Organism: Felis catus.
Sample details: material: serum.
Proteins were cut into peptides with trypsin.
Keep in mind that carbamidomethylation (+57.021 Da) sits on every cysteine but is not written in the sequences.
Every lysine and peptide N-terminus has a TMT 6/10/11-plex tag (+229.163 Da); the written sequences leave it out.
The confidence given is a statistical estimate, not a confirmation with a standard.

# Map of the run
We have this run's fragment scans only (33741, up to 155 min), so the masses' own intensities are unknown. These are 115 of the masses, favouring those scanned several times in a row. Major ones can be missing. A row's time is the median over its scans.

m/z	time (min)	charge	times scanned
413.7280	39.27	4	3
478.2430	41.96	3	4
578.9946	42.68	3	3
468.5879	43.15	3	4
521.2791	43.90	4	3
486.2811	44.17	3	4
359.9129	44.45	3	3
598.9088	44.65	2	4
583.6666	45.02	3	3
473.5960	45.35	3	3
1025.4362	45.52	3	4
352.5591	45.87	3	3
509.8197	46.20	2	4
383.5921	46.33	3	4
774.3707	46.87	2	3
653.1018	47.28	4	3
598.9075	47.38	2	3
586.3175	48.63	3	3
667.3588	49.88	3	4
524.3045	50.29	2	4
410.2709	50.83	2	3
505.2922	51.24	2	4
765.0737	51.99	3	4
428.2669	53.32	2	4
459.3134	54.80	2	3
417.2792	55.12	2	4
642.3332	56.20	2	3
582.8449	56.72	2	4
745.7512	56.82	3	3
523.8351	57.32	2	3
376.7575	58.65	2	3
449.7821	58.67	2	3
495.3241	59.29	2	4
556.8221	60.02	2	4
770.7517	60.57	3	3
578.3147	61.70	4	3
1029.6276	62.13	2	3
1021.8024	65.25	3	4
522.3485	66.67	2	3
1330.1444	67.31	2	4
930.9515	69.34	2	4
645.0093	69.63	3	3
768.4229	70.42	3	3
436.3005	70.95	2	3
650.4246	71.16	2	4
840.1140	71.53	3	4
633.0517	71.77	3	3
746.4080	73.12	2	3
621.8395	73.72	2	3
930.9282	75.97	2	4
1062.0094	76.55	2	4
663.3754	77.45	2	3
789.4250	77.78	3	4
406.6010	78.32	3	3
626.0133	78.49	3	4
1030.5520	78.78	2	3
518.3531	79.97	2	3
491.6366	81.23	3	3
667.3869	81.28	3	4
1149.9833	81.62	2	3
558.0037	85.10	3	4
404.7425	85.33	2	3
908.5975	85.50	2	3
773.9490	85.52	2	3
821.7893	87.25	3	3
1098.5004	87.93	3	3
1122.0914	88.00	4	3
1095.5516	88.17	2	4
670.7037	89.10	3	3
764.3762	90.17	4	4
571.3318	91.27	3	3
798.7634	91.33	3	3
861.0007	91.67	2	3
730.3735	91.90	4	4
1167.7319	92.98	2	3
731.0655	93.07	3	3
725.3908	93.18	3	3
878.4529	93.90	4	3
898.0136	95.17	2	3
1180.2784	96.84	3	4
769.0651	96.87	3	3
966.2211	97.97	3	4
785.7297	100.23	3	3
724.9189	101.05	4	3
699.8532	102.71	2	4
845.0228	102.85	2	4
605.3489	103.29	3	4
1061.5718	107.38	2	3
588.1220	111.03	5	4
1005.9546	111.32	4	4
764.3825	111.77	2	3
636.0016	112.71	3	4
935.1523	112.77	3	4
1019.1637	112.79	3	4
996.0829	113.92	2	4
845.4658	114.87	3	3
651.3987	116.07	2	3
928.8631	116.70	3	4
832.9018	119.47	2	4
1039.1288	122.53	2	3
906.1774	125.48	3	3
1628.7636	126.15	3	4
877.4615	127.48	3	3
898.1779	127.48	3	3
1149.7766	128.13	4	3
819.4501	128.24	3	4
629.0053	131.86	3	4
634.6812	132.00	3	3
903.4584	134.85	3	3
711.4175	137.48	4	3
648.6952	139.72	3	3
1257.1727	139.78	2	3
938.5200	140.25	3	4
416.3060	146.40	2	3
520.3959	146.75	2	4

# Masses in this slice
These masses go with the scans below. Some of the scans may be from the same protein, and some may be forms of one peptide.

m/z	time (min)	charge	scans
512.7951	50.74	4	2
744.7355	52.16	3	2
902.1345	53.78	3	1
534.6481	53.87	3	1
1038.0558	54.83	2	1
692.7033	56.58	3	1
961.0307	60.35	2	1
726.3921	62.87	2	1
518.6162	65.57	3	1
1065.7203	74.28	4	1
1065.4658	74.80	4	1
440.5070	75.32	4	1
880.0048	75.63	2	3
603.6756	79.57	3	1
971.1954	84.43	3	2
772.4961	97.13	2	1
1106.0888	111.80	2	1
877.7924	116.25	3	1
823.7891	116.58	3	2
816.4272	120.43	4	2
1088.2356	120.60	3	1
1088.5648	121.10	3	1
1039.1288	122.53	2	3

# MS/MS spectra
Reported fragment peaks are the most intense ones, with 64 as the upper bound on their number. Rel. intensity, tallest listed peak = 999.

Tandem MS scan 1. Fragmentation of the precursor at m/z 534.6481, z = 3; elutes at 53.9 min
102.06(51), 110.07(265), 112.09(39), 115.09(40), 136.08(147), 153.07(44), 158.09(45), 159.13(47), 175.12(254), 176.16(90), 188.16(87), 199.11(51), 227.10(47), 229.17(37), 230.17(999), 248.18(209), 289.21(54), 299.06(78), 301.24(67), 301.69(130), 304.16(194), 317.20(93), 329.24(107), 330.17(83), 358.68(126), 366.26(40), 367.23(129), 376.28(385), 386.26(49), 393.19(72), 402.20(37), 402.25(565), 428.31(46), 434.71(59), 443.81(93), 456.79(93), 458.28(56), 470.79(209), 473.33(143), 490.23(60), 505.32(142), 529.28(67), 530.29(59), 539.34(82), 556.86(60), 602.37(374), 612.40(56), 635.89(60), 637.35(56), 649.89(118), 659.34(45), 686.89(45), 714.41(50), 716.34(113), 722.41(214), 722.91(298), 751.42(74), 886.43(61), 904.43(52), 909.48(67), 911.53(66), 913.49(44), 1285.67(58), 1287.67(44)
Assigned peaks:
mz,ion
102.06,imm E
112.09,imm R-NH3
158.09,y1-NH3
175.12,y1
230.17,tag ion
301.24,a1
304.16,y2
329.24,b1
428.31,b2
443.81,b4²⁺
490.23,y4
556.86,b6²⁺
637.35,y9²⁺
649.89,b8²⁺
714.41,b9²⁺
Interpretation: VVTKPEGEER
Estimated probability: 75%
Could also be: something unlisted 25%
Source protein: Inter-alpha-trypsin inhibitor heavy chain 4 (ITIH4, A0ABI7XZM6), if the peptide is right

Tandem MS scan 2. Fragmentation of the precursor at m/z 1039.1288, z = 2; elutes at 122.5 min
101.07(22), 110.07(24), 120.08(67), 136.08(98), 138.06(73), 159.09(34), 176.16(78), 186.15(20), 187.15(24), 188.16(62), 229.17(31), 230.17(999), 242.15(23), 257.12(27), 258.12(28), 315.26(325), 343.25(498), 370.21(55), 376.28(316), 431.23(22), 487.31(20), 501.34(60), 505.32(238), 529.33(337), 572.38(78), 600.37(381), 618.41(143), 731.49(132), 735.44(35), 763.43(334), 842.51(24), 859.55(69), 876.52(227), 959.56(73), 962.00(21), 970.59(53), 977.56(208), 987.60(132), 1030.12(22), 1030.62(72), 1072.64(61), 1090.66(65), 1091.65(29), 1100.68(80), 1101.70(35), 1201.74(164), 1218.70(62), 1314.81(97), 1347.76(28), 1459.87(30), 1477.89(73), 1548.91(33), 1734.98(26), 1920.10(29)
Assigned peaks:
mz,ion
101.07,imm Q
136.08,imm Y
159.09,imm W
230.17,tag ion
242.15,internal IQ
257.12,internal QQ
258.12,internal WA
315.26,a1
343.25,b1
370.21,internal IQQ
376.28,y1
487.31,y2-H2O
501.34,a2
505.32,y2
529.33,b2
572.38,a3
600.37,b3
618.41,y3
731.49,y4
735.44,a4
763.43,b4
842.51,y5-NH3
859.55,y5
876.52,b5
959.56,b6-H2O
970.59,y6-NH3
977.56,b6
987.60,y6
1030.12,precursor-H2O²⁺
1030.62,precursor-NH3²⁺
1072.64,b7-H2O
1090.66,b7
1100.68,y7
1201.74,y8
1218.70,b8
1314.81,y9
1459.87,b10
1477.89,y10
1548.91,y11
1734.98,y12
Interpretation: LWAYLTIQQLLEK
Estimated probability: 99%
Source protein: Inter-alpha-trypsin inhibitor heavy chain 4 (ITIH4, A0ABI7XZM6)

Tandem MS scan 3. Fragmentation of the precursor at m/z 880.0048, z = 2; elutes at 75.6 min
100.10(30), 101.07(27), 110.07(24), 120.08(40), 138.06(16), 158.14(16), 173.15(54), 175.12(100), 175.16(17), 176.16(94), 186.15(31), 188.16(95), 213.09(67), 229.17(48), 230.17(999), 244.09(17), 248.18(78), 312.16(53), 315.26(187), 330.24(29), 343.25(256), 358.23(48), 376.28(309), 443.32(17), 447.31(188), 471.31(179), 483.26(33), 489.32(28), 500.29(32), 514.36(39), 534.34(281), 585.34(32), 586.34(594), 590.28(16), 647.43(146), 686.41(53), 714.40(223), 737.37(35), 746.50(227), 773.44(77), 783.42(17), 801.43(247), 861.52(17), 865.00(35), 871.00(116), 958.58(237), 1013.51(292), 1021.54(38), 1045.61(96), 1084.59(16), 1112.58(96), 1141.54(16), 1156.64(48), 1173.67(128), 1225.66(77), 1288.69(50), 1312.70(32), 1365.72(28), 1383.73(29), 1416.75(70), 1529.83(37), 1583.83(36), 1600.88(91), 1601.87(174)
Assigned peaks:
mz,ion
101.07,imm Q
213.09,internal PD
230.17,tag ion
244.09,internal QD
312.16,internal PDV
315.26,a1
343.25,b1
376.28,y1
443.32,a2
447.31,y2
471.31,b2
534.34,y3
586.34,b3
647.43,y4
686.41,a4
714.40,b4
746.50,y5
773.44,a5
783.42,b5-H2O
801.43,b5
861.52,y6
871.00,precursor-H2O²⁺
958.58,y7
1013.51,b7
1045.61,y8
1084.59,a8
1112.58,b8
1156.64,y9-NH3
1173.67,y9
1225.66,b9
1288.69,y10
1312.70,b10
1365.72,b11-H2O
1383.73,b11
1416.75,y11
Interpretation: LQDQSPDVLSAK
Estimated probability: 99%
Source protein: Inter-alpha-trypsin inhibitor heavy chain 4 (ITIH4, A0ABI7XZM6)

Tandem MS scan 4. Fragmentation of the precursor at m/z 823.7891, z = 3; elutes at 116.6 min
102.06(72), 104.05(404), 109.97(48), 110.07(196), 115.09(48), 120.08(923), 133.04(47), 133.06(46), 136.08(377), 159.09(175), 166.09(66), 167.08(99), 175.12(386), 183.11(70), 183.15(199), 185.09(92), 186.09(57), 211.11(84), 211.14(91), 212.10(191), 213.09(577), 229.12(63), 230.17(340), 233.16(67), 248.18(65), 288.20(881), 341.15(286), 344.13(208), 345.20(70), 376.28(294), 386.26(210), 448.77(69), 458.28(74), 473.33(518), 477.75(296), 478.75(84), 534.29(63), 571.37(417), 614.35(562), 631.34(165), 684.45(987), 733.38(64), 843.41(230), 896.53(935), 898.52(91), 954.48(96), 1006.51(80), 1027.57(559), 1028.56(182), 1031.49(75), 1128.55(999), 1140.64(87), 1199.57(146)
Assigned peaks:
mz,ion
102.06,imm E
104.05,imm M
167.08,internal PS-H2O
175.12,y1
183.15,internal LP-CO
185.09,internal PS
211.11,internal EV-H2O
211.14,internal LP
213.09,internal PD
229.12,internal EV
230.17,tag ion
288.20,y2
345.20,b1
458.28,b2
571.37,b3
631.34,y5
684.45,b4
843.41,y7
896.53,b6
1031.49,y9
1128.55,y10
1199.57,y11
Interpretation: DLLLPDM(ox)LLAPSTPDEVDLR at M+1
Estimated probability: 90%
Source protein: Inter-alpha-trypsin inhibitor heavy chain 4 (ITIH4, A0ABI7XZM6)

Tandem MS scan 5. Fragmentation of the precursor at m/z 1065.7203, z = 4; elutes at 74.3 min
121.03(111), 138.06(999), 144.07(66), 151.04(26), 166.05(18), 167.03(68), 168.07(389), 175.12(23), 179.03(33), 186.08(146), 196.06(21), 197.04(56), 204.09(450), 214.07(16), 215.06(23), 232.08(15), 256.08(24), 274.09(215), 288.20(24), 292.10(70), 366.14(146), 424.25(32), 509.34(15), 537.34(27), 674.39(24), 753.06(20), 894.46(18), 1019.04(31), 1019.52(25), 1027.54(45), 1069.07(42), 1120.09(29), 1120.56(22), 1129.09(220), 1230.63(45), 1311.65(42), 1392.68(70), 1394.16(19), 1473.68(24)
Assigned peaks:
mz,ion
138.06,HexNAc fragment oxonium
144.07,HexNAc fragment oxonium
168.07,HexNAc-2H2O oxonium
175.12,y1
186.08,HexNAc-H2O oxonium
204.09,HexNAc oxonium
274.09,NeuAc-H2O oxonium
288.20,y2
292.10,NeuAc oxonium
366.14,HexHexNAc oxonium
424.25,b2
509.34,a3
537.34,b3
674.39,b4
753.06,Y1³⁺
894.46,y7
1027.54,Y0²⁺
1129.09,Y1²⁺
1230.63,Y2²⁺
1311.65,Y3²⁺
1392.68,Y4²⁺
1473.68,Y5²⁺
Interpretation: GHLHMQN(HexNAc4Hex5NeuAc2)ITFQTEIR at M+1
Estimated probability: 90%
Source protein: Inter-alpha-trypsin inhibitor heavy chain 4 (ITIH4, A0ABI7XZM6)

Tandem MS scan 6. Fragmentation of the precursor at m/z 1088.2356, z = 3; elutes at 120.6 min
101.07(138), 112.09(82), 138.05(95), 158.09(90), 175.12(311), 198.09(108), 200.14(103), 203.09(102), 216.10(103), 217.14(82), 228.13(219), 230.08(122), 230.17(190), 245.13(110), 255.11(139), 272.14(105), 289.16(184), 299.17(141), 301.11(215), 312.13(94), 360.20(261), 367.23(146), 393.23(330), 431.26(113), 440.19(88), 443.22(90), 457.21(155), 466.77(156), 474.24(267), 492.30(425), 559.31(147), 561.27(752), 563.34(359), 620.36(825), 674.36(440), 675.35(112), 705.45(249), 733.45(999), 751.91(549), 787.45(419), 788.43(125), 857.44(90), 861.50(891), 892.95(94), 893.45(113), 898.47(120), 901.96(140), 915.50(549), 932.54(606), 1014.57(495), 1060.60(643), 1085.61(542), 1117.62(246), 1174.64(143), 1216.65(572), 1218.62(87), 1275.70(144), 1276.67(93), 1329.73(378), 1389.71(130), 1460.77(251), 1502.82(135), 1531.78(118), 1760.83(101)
Assigned peaks:
mz,ion
101.07,imm Q
112.09,imm R-NH3
158.09,y1-NH3
175.12,y1
198.09,internal TN-H2O
200.14,internal NI-CO
203.09,internal AM
216.10,internal TN
217.14,internal ML-CO
228.13,internal NI
230.08,internal ND
230.17,tag ion
245.13,internal ML
272.14,y2-NH3
289.16,y2
299.17,internal GIQ
301.11,internal NDA
360.20,y3
393.23,b1
443.22,internal TNIN
457.21,y4-NH3
474.24,y4
492.30,b2
561.27,y5
563.34,b3
620.36,b4
674.36,y6
705.45,a5
733.45,b5
787.45,y7
861.50,b6
915.50,y8
932.54,b7
1014.57,y9
1060.60,b8
1085.61,y10
1117.62,b9
1174.64,b10
1216.65,y11
1275.70,b11
1329.73,y12
1460.77,y13
1502.82,b13
Interpretation: YVAGIQAQGGTNINDAMLMAVQLLSNANR
Estimated probability: 99%
Source protein: Inter-alpha-trypsin inhibitor heavy chain 4 (ITIH4, A0ABI7XZM6)

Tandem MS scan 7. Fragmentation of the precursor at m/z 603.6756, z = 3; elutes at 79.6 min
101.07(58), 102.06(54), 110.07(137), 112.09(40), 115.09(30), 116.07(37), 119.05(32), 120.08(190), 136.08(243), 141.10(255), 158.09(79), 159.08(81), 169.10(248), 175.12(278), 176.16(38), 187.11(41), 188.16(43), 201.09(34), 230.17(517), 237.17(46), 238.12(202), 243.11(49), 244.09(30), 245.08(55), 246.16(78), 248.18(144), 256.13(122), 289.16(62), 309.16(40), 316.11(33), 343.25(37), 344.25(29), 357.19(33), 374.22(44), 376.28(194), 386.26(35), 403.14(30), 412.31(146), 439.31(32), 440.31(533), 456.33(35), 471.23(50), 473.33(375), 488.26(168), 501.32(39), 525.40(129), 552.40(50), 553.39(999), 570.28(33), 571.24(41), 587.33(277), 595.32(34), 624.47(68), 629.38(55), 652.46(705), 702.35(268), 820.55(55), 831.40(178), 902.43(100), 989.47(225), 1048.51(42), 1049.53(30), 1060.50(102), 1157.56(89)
Assigned peaks:
mz,ion
101.07,imm Q
102.06,imm E
112.09,imm R-NH3
141.10,internal PA-CO
158.09,y1-NH3
159.08,internal AS
169.10,internal PA
175.12,y1
201.09,internal AE
230.17,tag ion
238.12,internal PAS-H2O
243.11,internal NQ
245.08,internal ED
246.16,y2
256.13,internal PAS
316.11,internal AED
357.19,y3-NH3
374.22,y3
403.14,internal SAED
412.31,a2
440.31,b2
471.23,y4-NH3
488.26,y4
525.40,a3
553.39,b3
571.24,internal PASAED
587.33,y5
624.47,a4
652.46,b4
702.35,y6
820.55,b6
831.40,y7
902.43,y8
989.47,y9
1060.50,y10
1157.56,y11
Interpretation: PLLVPASAEDVNQAR
Estimated probability: 99%
Source protein: Inter-alpha-trypsin inhibitor heavy chain 4 (ITIH4, A0ABI7XZM6)

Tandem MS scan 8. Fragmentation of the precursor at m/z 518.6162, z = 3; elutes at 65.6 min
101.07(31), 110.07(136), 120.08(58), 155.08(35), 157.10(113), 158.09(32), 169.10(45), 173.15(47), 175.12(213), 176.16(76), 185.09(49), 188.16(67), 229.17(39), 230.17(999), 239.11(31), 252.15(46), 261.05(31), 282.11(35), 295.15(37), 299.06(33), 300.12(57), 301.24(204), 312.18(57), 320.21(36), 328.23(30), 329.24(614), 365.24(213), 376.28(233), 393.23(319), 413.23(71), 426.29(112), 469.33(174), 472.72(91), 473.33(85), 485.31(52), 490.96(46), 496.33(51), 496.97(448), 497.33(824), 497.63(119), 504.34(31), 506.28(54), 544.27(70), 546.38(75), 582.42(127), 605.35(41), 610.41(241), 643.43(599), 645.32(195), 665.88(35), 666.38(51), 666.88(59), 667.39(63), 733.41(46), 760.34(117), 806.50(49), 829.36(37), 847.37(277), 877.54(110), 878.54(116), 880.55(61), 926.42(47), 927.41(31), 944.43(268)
Assigned peaks:
mz,ion
110.07,imm H
157.10,internal PS-CO
158.09,y1-NH3
169.10,internal PA
175.12,y1
185.09,internal PS
230.17,tag ion
239.11,internal TH
282.11,internal PSD-H2O
295.15,y2-NH3
300.12,internal PSD
301.24,a1
312.18,y2
329.24,b1
413.23,y3
426.29,b2
469.33,a3
472.72,y8²⁺
497.33,b3
544.27,y4
582.42,a4
610.41,b4
645.32,y5
760.34,y6
829.36,y7-H2O
847.37,y7
926.42,y8-H2O
944.43,y8
Interpretation: VPAIPSDTMTHR
Estimated probability: 99%
Source protein: Inter-alpha-trypsin inhibitor heavy chain 4 (ITIH4, A0ABI7XZM6)

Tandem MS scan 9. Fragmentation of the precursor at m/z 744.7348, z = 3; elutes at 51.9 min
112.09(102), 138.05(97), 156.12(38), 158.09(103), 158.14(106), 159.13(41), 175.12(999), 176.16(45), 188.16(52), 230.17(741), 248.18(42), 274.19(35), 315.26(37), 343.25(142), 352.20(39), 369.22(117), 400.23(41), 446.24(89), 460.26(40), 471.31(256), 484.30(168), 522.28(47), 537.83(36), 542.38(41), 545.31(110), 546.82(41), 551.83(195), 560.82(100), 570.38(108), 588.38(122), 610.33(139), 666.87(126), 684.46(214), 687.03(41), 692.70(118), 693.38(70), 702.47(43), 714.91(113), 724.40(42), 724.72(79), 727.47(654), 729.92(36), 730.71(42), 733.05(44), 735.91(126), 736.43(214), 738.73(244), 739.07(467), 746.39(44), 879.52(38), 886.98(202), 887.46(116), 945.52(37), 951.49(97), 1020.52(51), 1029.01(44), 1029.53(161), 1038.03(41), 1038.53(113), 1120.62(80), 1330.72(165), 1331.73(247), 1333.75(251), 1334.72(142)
Assigned peaks:
mz,ion
112.09,imm R-NH3
158.09,y1-NH3
175.12,y1
230.17,tag ion
446.24,b2
460.26,y3
545.31,b3
551.83,b6²⁺
738.73,precursor-H2O³⁺
739.07,precursor-H2O³⁺ iso1
951.49,b13²⁺
1029.53,b14²⁺
Interpretation: SEVAEKPVETEN(deam)ERR
Estimated probability: 45%
Could also be: something unlisted 55%
Source protein: Inter-alpha-trypsin inhibitor heavy chain 4 (ITIH4, A0ABI7XZM6), if the peptide is right

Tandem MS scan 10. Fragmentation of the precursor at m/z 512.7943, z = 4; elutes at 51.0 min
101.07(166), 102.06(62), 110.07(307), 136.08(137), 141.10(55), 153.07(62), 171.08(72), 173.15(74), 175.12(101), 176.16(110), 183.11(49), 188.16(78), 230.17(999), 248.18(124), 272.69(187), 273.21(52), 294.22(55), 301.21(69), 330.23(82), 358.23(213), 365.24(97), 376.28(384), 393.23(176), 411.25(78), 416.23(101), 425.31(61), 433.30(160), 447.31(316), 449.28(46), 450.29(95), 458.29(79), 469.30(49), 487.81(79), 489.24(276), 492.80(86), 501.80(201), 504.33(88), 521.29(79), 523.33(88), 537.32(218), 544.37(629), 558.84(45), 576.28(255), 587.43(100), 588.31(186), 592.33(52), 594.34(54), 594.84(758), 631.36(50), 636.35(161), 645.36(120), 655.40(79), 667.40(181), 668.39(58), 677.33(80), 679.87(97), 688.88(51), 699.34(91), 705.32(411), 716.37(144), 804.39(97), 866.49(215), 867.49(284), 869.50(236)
Assigned peaks:
mz,ion
101.07,imm Q
230.17,tag ion
272.69,y3²⁺
294.22,b1²⁺
376.28,y1
447.31,y2
449.28,b5-H2O²⁺
458.29,b5²⁺
492.80,b6-H2O²⁺
501.80,b6²⁺
537.32,b7²⁺
544.37,y3
587.43,b1
594.84,b8²⁺
636.35,b9-H2O²⁺
645.36,b9²⁺
655.40,y4-NH3
679.87,b10-H2O²⁺
688.88,b10²⁺
Interpretation: KPSGSSADTSQPAK
Estimated probability: 99%
Source protein: Inter-alpha-trypsin inhibitor heavy chain 4 (ITIH4, A0ABI7XZM6)

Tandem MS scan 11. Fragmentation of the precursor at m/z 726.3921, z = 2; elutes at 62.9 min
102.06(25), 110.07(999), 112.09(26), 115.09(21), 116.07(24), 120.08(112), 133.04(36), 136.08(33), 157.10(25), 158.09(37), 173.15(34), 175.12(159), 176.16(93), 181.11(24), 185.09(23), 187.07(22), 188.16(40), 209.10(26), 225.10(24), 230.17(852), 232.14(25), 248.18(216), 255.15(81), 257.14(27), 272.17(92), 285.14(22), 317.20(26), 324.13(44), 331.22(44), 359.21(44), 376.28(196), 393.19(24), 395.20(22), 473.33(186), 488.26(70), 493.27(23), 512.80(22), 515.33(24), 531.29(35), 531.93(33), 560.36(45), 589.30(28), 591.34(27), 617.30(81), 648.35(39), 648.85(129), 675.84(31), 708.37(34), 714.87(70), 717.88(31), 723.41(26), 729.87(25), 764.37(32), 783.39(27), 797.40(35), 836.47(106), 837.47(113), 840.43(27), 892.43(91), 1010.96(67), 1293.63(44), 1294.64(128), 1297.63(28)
Assigned peaks:
mz,ion
102.06,imm E
120.08,imm F
230.17,tag ion
331.22,a1
359.21,b1
376.28,y1
473.33,y2
488.26,b2
560.36,y3
589.30,a3
617.30,b3
717.88,precursor-NH3²⁺
764.37,b4
892.43,b5
Interpretation: EEEFQSPK
Estimated probability: 99%
Source protein: Inter-alpha-trypsin inhibitor heavy chain 4 (ITIH4, A0ABI7XZM6)

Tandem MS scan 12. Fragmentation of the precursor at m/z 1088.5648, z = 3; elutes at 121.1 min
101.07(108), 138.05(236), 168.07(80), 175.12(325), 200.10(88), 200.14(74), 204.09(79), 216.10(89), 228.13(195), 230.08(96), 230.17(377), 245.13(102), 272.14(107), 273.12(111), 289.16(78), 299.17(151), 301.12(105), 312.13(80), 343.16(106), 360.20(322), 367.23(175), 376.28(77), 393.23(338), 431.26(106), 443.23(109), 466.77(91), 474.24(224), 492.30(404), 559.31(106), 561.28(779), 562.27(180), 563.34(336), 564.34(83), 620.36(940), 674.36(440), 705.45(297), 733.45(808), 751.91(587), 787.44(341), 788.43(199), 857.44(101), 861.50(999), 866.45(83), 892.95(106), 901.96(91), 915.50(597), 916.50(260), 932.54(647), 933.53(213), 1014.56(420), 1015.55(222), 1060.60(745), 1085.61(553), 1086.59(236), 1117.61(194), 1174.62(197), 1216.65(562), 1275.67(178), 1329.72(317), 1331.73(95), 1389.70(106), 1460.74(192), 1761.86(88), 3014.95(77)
Compared with scan 6, the neutral mass is about 0.99 Da heavier. Shared peaks include that scan's y5, y6, y7, y8, y9, y10, y11 and y12.
Assigned peaks:
mz,ion
101.07,imm Q
175.12,y1
200.10,internal QA
200.14,internal NI-CO
216.10,internal TN
228.13,internal NI
230.17,tag ion
245.13,internal ML
272.14,y2-NH3
273.12,internal GTN
289.16,y2
299.17,internal GIQ
360.20,y3
393.23,b1
474.24,y4
492.30,b2
561.28,y5
563.34,b3
620.36,b4
674.36,y6
705.45,a5
733.45,b5
787.44,y7
861.50,b6
915.50,y8
932.54,b7
1014.56,y9
1060.60,b8
1085.61,y10
1117.61,b9
1174.62,b10
1216.65,y11
1275.67,b11
1329.72,y12
1761.86,y16
Interpretation: YVAGIQAQGGTNIN(deam)DAMLMAVQLLSNANR
Estimated probability: 60%
Could also be: YVAGIQAQGGTNINDAMLMAVQLLSNANR at M+1 35%
Source protein: Inter-alpha-trypsin inhibitor heavy chain 4 (ITIH4, A0ABI7XZM6)

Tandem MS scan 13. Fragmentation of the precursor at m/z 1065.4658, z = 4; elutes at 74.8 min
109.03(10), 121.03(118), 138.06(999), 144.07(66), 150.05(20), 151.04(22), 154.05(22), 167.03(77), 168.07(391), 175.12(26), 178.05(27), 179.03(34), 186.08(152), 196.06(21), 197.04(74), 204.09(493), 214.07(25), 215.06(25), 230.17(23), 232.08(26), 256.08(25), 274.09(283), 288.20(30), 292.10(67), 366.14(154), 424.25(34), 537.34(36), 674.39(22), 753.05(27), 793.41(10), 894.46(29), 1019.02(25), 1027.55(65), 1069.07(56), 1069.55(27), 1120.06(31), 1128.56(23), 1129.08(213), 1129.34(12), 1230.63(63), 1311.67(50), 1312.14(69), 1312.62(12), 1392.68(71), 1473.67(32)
Assigned peaks:
mz,ion
138.06,HexNAc fragment oxonium
144.07,HexNAc fragment oxonium
168.07,HexNAc-2H2O oxonium
175.12,y1
186.08,HexNAc-H2O oxonium
204.09,HexNAc oxonium
230.17,tag ion
274.09,NeuAc-H2O oxonium
288.20,y2
292.10,NeuAc oxonium
366.14,HexHexNAc oxonium
424.25,b2
537.34,b3
674.39,b4
753.05,Y1³⁺
793.41,y6
894.46,y7
1027.55,Y0²⁺
1129.08,Y1²⁺
1230.63,Y2²⁺
1311.67,Y3²⁺
1392.68,Y4²⁺
Interpretation: GHLHMQN(HexNAc4Hex5NeuAc2)ITFQTEIR
Estimated probability: 90%
Source protein: Inter-alpha-trypsin inhibitor heavy chain 4 (ITIH4, A0ABI7XZM6)

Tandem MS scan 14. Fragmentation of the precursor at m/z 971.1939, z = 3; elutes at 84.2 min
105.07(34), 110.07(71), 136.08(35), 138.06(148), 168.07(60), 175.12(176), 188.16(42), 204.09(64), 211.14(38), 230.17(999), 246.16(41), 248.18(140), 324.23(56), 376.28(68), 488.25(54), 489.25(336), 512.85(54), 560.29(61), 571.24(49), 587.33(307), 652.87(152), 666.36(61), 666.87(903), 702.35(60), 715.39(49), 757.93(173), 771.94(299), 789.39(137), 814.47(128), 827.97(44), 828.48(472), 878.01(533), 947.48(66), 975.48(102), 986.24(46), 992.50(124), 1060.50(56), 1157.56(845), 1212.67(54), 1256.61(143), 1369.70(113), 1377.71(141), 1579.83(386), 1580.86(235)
Compared with scan 7, this peptide measures about 1102.55 Da heavier. Shared peaks include scan 7's y1, y2, y4, y5, y6, y10 and y11.
Assigned peaks:
mz,ion
175.12,y1
211.14,internal PL
230.17,tag ion
246.16,y2
324.23,internal PLL
488.25,y4
489.25,b3
560.29,b4
571.24,internal PASAED
587.33,y5
666.87,b8²⁺
702.35,y6
715.39,b9²⁺
771.94,b10²⁺
789.39,b6
828.48,b11²⁺
878.01,b12²⁺
947.48,a7
975.48,b7
1060.50,y10
1157.56,y11
1212.67,b19²⁺
1256.61,y12
1369.70,y13
1579.83,y15
Interpretation: SGDATQWKPLLVPASAEDVNQAR
Estimated probability: 99%
Source protein: Inter-alpha-trypsin inhibitor heavy chain 4 (ITIH4, A0ABI7XZM6)

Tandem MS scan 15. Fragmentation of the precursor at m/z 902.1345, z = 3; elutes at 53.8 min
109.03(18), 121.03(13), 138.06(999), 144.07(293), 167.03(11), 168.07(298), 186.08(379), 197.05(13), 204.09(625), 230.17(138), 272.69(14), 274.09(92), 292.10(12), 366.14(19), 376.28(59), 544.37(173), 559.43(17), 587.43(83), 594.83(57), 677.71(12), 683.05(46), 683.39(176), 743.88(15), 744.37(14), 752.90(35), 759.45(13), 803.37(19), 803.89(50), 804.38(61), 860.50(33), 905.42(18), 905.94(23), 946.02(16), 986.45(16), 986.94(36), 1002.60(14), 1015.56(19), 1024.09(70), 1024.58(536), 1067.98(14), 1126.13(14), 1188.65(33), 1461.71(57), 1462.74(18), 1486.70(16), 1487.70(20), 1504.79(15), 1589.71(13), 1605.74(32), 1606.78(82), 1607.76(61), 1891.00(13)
Assigned peaks:
mz,ion
138.06,HexNAc fragment oxonium
144.07,HexNAc fragment oxonium
168.07,HexNAc-2H2O oxonium
186.08,HexNAc-H2O oxonium
204.09,HexNAc oxonium
230.17,tag ion
272.69,y3²⁺
274.09,NeuAc-H2O oxonium
292.10,NeuAc oxonium
366.14,HexHexNAc oxonium
376.28,y1
544.37,y3
559.43,a1
587.43,b1
594.83,b8²⁺
683.39,Y0³⁺
752.90,b11²⁺
759.45,y5
860.50,y6
1002.60,b6
1024.58,Y0²⁺
1126.13,Y1²⁺
1188.65,b8
1461.71,y13
1504.79,b11
Interpretation: KPSGSSADTSQPAK with O-linked sugar of composition HexNAc1Hex1NeuAc1 (+656.228 Da) (unlocalised)
Estimated probability: 90%
Source protein: Inter-alpha-trypsin inhibitor heavy chain 4 (ITIH4, A0ABI7XZM6)

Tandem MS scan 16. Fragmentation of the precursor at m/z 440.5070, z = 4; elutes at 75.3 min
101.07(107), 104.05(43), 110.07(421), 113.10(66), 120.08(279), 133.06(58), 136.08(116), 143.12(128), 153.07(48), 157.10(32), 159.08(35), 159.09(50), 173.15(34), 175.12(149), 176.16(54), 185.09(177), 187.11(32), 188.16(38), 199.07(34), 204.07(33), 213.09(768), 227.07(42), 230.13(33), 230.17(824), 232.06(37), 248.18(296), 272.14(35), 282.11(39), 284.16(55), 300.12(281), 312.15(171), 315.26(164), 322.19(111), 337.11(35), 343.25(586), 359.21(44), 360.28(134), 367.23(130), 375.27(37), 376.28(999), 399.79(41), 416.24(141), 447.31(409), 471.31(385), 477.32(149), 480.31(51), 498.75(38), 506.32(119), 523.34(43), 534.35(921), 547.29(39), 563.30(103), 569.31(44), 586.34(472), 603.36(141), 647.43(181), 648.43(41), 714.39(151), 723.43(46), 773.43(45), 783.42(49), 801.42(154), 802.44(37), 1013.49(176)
The same neutral mass as scan 3, in a different charge state and at about the same time. The peaks in common include scan 3's b1, b2, b3, b4, y1, y2, y3 and y4.
Assigned peaks:
mz,ion
101.07,imm Q
157.10,internal SP-CO
159.08,internal SA
185.09,internal SP
213.09,internal PD
230.17,tag ion
282.11,internal SPD-H2O
300.12,internal SPD
312.15,internal PDV
315.26,a1
343.25,b1
376.28,y1
447.31,y2
471.31,b2
534.35,y3
569.31,b3-NH3
586.34,b3
647.43,y4
714.39,b4
783.42,b5-H2O
Interpretation: LQDQSPDVLSAK
Estimated probability: 99%
Source protein: Inter-alpha-trypsin inhibitor heavy chain 4 (ITIH4, A0ABI7XZM6)

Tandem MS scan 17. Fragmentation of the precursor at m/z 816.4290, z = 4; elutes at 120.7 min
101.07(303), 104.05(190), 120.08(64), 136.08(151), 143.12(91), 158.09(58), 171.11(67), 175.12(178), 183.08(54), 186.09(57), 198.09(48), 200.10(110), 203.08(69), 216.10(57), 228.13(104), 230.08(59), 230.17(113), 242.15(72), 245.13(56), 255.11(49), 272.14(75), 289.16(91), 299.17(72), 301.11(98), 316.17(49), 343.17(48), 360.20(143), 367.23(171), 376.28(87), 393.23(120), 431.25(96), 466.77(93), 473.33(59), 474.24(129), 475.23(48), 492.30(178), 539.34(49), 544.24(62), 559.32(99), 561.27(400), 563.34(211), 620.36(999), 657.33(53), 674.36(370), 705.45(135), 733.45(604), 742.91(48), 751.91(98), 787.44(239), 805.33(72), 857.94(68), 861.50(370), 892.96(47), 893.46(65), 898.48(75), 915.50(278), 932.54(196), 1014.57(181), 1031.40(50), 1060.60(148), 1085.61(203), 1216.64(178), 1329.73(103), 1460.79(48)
Same neutral mass as scan 6, at another charge and at about the same time. Recurring here: scan 6's y6, y7, y8, y9, y10, y11, y12 and y13.
Assigned peaks:
mz,ion
101.07,imm Q
104.05,imm M
136.08,imm Y
143.12,internal VA-CO
158.09,y1-NH3
171.11,internal VA
175.12,y1
186.09,internal QG
198.09,internal TN-H2O
200.10,internal QA
203.08,internal AM
216.10,internal TN
228.13,internal NI
230.08,internal ND
230.17,tag ion
242.15,internal IQ
245.13,internal ML
272.14,y2-NH3
289.16,y2
299.17,internal GIQ
301.11,internal NDA
316.17,internal AML
343.17,y3-NH3
360.20,y3
393.23,b1
474.24,y4
492.30,b2
544.24,y5-NH3
561.27,y5
563.34,b3
620.36,b4
657.33,y6-NH3
674.36,y6
705.45,a5
733.45,b5
787.44,y7
861.50,b6
898.48,y8-NH3
915.50,y8
932.54,b7
1014.57,y9
1060.60,b8
1085.61,y10
1216.64,y11
1329.73,y12
1460.79,y13
Interpretation: YVAGIQAQGGTNINDAMLMAVQLLSNANR
Estimated probability: 99%
Source protein: Inter-alpha-trypsin inhibitor heavy chain 4 (ITIH4, A0ABI7XZM6)

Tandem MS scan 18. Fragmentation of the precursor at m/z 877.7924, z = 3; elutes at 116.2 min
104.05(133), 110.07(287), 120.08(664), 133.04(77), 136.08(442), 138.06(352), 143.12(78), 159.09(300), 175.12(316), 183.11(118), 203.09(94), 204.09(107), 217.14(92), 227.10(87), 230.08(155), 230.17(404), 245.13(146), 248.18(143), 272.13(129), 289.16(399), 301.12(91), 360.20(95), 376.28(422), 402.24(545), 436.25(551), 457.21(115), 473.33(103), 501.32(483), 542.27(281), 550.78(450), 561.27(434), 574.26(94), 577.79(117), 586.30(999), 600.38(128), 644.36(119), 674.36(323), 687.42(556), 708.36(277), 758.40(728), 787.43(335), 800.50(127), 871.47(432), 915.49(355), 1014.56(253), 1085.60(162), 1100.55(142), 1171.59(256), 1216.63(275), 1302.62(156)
Compared with scan 6, this peptide measures about 631.33 Da lighter. Recurring here: that scan's y3, y5, y6, y7, y8, y9, y10 and y11. Shifted by that mass: scan 6's b11 to 644.36 (b5 here), b13 to 871.47 (b7 here).
Assigned peaks:
mz,ion
104.05,imm M
175.12,y1
230.17,tag ion
272.13,y2-NH3
289.16,y2
301.12,internal NDA
360.20,y3
457.21,y4-NH3
561.27,y5
644.36,b5
674.36,y6
758.40,b6
787.43,y7
871.47,b7
915.49,y8
1014.56,y9
1085.60,y10
1100.55,b9
1171.59,b10
1216.63,y11
1302.62,b11
Interpretation: AQGGTNINDAMLMAVQLLSNANR
Estimated probability: 99%
Source protein: Inter-alpha-trypsin inhibitor heavy chain 4 (ITIH4, A0ABI7XZM6)

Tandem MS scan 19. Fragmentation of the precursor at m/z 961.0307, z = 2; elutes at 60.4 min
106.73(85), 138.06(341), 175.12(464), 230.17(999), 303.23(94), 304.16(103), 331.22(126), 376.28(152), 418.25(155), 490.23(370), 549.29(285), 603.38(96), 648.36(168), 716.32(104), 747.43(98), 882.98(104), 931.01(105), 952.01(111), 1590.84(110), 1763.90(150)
Assigned peaks:
mz,ion
175.12,y1
230.17,tag ion
303.23,a1
304.16,y2
331.22,b1
418.25,b2
490.23,y4
549.29,b3
603.38,b7²⁺
648.36,b4
716.32,y6
747.43,b5
952.01,precursor-H2O²⁺
1590.84,y12
Interpretation: TSMVVTKPEGEER
Estimated probability: 99%
Source protein: Inter-alpha-trypsin inhibitor heavy chain 4 (ITIH4, A0ABI7XZM6)

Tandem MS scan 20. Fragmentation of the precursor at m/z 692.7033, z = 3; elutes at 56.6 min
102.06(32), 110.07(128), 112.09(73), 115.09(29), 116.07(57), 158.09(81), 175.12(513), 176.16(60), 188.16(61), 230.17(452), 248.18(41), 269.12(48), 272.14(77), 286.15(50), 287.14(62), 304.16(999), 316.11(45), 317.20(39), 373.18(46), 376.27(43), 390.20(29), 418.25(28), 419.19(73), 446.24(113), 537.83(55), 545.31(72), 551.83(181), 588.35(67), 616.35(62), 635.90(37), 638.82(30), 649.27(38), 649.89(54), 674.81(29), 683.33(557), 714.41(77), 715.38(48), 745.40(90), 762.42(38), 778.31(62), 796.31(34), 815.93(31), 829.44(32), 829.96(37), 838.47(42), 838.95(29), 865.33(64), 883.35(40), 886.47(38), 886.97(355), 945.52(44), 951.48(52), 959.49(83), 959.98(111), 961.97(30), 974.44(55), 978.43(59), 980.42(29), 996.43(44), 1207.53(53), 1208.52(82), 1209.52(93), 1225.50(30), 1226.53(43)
Assigned peaks:
mz,ion
102.06,imm E
112.09,imm R-NH3
158.09,y1-NH3
175.12,y1
230.17,tag ion
286.15,y2-H2O
287.14,y2-NH3
304.16,y2
317.20,b1
418.25,a2
419.19,y3
446.24,b2
545.31,b3
551.83,b6²⁺
616.35,b4
649.27,y5
649.89,b8²⁺
714.41,b9²⁺
745.40,b5
815.93,y12²⁺
886.97,b12²⁺
951.48,b13²⁺
974.44,y8
Interpretation: SEVAEKPVETEN(deam)ER
Estimated probability: 99%
Source protein: Inter-alpha-trypsin inhibitor heavy chain 4 (ITIH4, A0ABI7XZM6)

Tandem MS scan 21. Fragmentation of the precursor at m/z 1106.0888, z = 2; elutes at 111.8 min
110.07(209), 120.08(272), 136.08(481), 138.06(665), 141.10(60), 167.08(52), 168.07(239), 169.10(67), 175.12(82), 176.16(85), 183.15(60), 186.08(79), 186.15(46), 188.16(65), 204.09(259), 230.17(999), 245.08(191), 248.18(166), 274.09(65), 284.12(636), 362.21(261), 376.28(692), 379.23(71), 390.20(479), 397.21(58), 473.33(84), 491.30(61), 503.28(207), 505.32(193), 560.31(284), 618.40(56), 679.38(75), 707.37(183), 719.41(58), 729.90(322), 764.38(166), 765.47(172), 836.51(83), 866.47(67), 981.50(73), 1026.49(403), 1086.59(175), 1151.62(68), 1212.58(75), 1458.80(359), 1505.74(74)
Assigned peaks:
mz,ion
120.08,imm F
136.08,imm Y
230.17,tag ion
362.21,a1
376.28,y1
390.20,b1
503.28,b2
505.32,y2
560.31,b3
618.40,y3
679.38,a4
707.37,b4
765.47,y4
836.51,y5
1026.49,b7
1086.59,y7
1212.58,b9
Interpretation: CLGFGFDVSYAFLEK
Estimated probability: 99%
Source protein: Inter-alpha-trypsin inhibitor heavy chain 4 (ITIH4, A0ABI7XZM6)

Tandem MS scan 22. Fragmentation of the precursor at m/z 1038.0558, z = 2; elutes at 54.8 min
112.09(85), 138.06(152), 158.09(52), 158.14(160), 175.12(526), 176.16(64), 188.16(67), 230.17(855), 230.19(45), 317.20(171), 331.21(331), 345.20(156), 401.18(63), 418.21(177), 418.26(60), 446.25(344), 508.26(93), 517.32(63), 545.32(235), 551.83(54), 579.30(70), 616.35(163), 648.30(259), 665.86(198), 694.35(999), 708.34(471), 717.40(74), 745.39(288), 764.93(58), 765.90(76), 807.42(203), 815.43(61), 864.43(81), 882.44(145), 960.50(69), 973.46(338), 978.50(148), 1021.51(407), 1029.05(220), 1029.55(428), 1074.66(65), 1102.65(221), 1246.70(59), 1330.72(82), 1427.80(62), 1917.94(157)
Compared with scan 20, this peptide measures about 0.99 Da lighter. Shared peaks include that scan's b1, b2, b3, b4, b5 and y1. Moved by the same mass, divided by the ion's charge: that scan's y3 to 418.21, y5 to 648.30, y8 to 973.46, y12²⁺ to 815.43.
Assigned peaks:
mz,ion
112.09,imm R-NH3
158.09,y1-NH3
175.12,y1
230.17,tag ion
317.20,b1
401.18,y3-NH3
418.21,y3
418.26,a2
446.25,b2
517.32,a3
545.32,b3
616.35,b4
648.30,y5
665.86,y9²⁺
717.40,a5
745.39,b5
764.93,b10²⁺
765.90,y11²⁺
815.43,y12²⁺
973.46,y8
1029.05,precursor-H2O²⁺
1029.55,precursor-NH3²⁺
1074.66,a6
1102.65,b6
1330.72,y9
1427.80,b9
Interpretation: SEVAEKPVETENER
Estimated probability: 99%
Source protein: Inter-alpha-trypsin inhibitor heavy chain 4 (ITIH4, A0ABI7XZM6)

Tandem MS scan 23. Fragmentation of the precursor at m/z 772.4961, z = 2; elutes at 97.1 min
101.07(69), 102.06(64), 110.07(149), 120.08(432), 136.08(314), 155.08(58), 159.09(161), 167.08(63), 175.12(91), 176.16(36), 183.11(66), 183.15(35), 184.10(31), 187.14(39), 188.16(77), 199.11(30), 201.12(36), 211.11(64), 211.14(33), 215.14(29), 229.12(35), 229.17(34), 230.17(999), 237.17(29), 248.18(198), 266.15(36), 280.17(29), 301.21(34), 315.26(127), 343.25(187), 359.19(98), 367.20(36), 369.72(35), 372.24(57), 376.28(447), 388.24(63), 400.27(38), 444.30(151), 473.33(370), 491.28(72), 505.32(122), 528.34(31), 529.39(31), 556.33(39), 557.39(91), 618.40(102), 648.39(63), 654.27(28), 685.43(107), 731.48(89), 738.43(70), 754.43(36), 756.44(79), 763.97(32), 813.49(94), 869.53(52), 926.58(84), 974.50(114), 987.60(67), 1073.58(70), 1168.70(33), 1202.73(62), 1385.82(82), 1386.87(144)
Relative to scan 2, this peptide measures about 533.27 Da lighter. Recurring here: that scan's b1, y1, y2, y3, y4 and y6. Moved by the same mass: that scan's b6 to 444.30 (b2 here), b7 to 557.39 (b3 here), b8 to 685.43 (b4 here), b10 to 926.58 (b6 here).
Assigned peaks:
mz,ion
101.07,imm Q
102.06,imm E
230.17,tag ion
315.26,a1
343.25,b1
376.28,y1
444.30,b2
505.32,y2
529.39,a3
557.39,b3
618.40,y3
685.43,b4
731.48,y4
763.97,precursor-NH3²⁺
813.49,b5
926.58,b6
987.60,y6
1168.70,b8
Interpretation: LTIQQLLEK
Estimated probability: 99%
Source protein: Inter-alpha-trypsin inhibitor heavy chain 4 (ITIH4, A0ABI7XZM6)

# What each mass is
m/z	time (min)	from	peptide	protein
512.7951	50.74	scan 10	KPSGSSADTSQPAK	ITIH4
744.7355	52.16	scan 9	SEVAEKPVETEN(deam)ERR (only a guess)	ITIH4, if the peptide is right
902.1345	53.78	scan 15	KPSGSSADTSQPAK with O-linked sugar of composition HexNAc1Hex1NeuAc1 (+656.228 Da) (unlocalised)	ITIH4
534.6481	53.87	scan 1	VVTKPEGEER (uncertain)	ITIH4, if the peptide is right
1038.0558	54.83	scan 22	SEVAEKPVETENER	ITIH4
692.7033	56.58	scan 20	SEVAEKPVETEN(deam)ER	ITIH4
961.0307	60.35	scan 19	TSMVVTKPEGEER	ITIH4
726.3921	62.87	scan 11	EEEFQSPK	ITIH4
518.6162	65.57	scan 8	VPAIPSDTMTHR	ITIH4
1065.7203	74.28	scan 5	GHLHMQN(HexNAc4Hex5NeuAc2)ITFQTEIR at M+1	ITIH4
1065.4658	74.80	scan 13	GHLHMQN(HexNAc4Hex5NeuAc2)ITFQTEIR	ITIH4
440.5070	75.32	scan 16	LQDQSPDVLSAK	ITIH4
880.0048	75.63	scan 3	LQDQSPDVLSAK	ITIH4
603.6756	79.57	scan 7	PLLVPASAEDVNQAR	ITIH4
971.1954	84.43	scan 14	SGDATQWKPLLVPASAEDVNQAR	ITIH4
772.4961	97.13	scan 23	LTIQQLLEK	ITIH4
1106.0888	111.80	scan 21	CLGFGFDVSYAFLEK	ITIH4
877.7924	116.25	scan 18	AQGGTNINDAMLMAVQLLSNANR	ITIH4
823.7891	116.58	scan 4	DLLLPDM(ox)LLAPSTPDEVDLR at M+1	ITIH4
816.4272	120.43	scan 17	YVAGIQAQGGTNINDAMLMAVQLLSNANR	ITIH4
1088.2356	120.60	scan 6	YVAGIQAQGGTNINDAMLMAVQLLSNANR	ITIH4
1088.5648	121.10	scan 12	YVAGIQAQGGTNIN(deam)DAMLMAVQLLSNANR (modification uncertain)	ITIH4
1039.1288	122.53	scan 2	LWAYLTIQQLLEK	ITIH4

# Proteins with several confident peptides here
- Scans 2, 3, 4, 5, 6, 7, 8, 10, 11, 12, 13, 14, 15, 16, 17, 18, 19, 20, 21, 22 and 23: 15 peptides of Inter-alpha-trypsin inhibitor heavy chain 4 (ITIH4, A0ABI7XZM6). These scans cover residues 370-392, 394-422, 468-482, 551-562, 565-579, 584-591, 601-613, 643-669, 726-745, 750-761 and 766-779 of its 988 residues. Scans 1 and 9 may belong here too.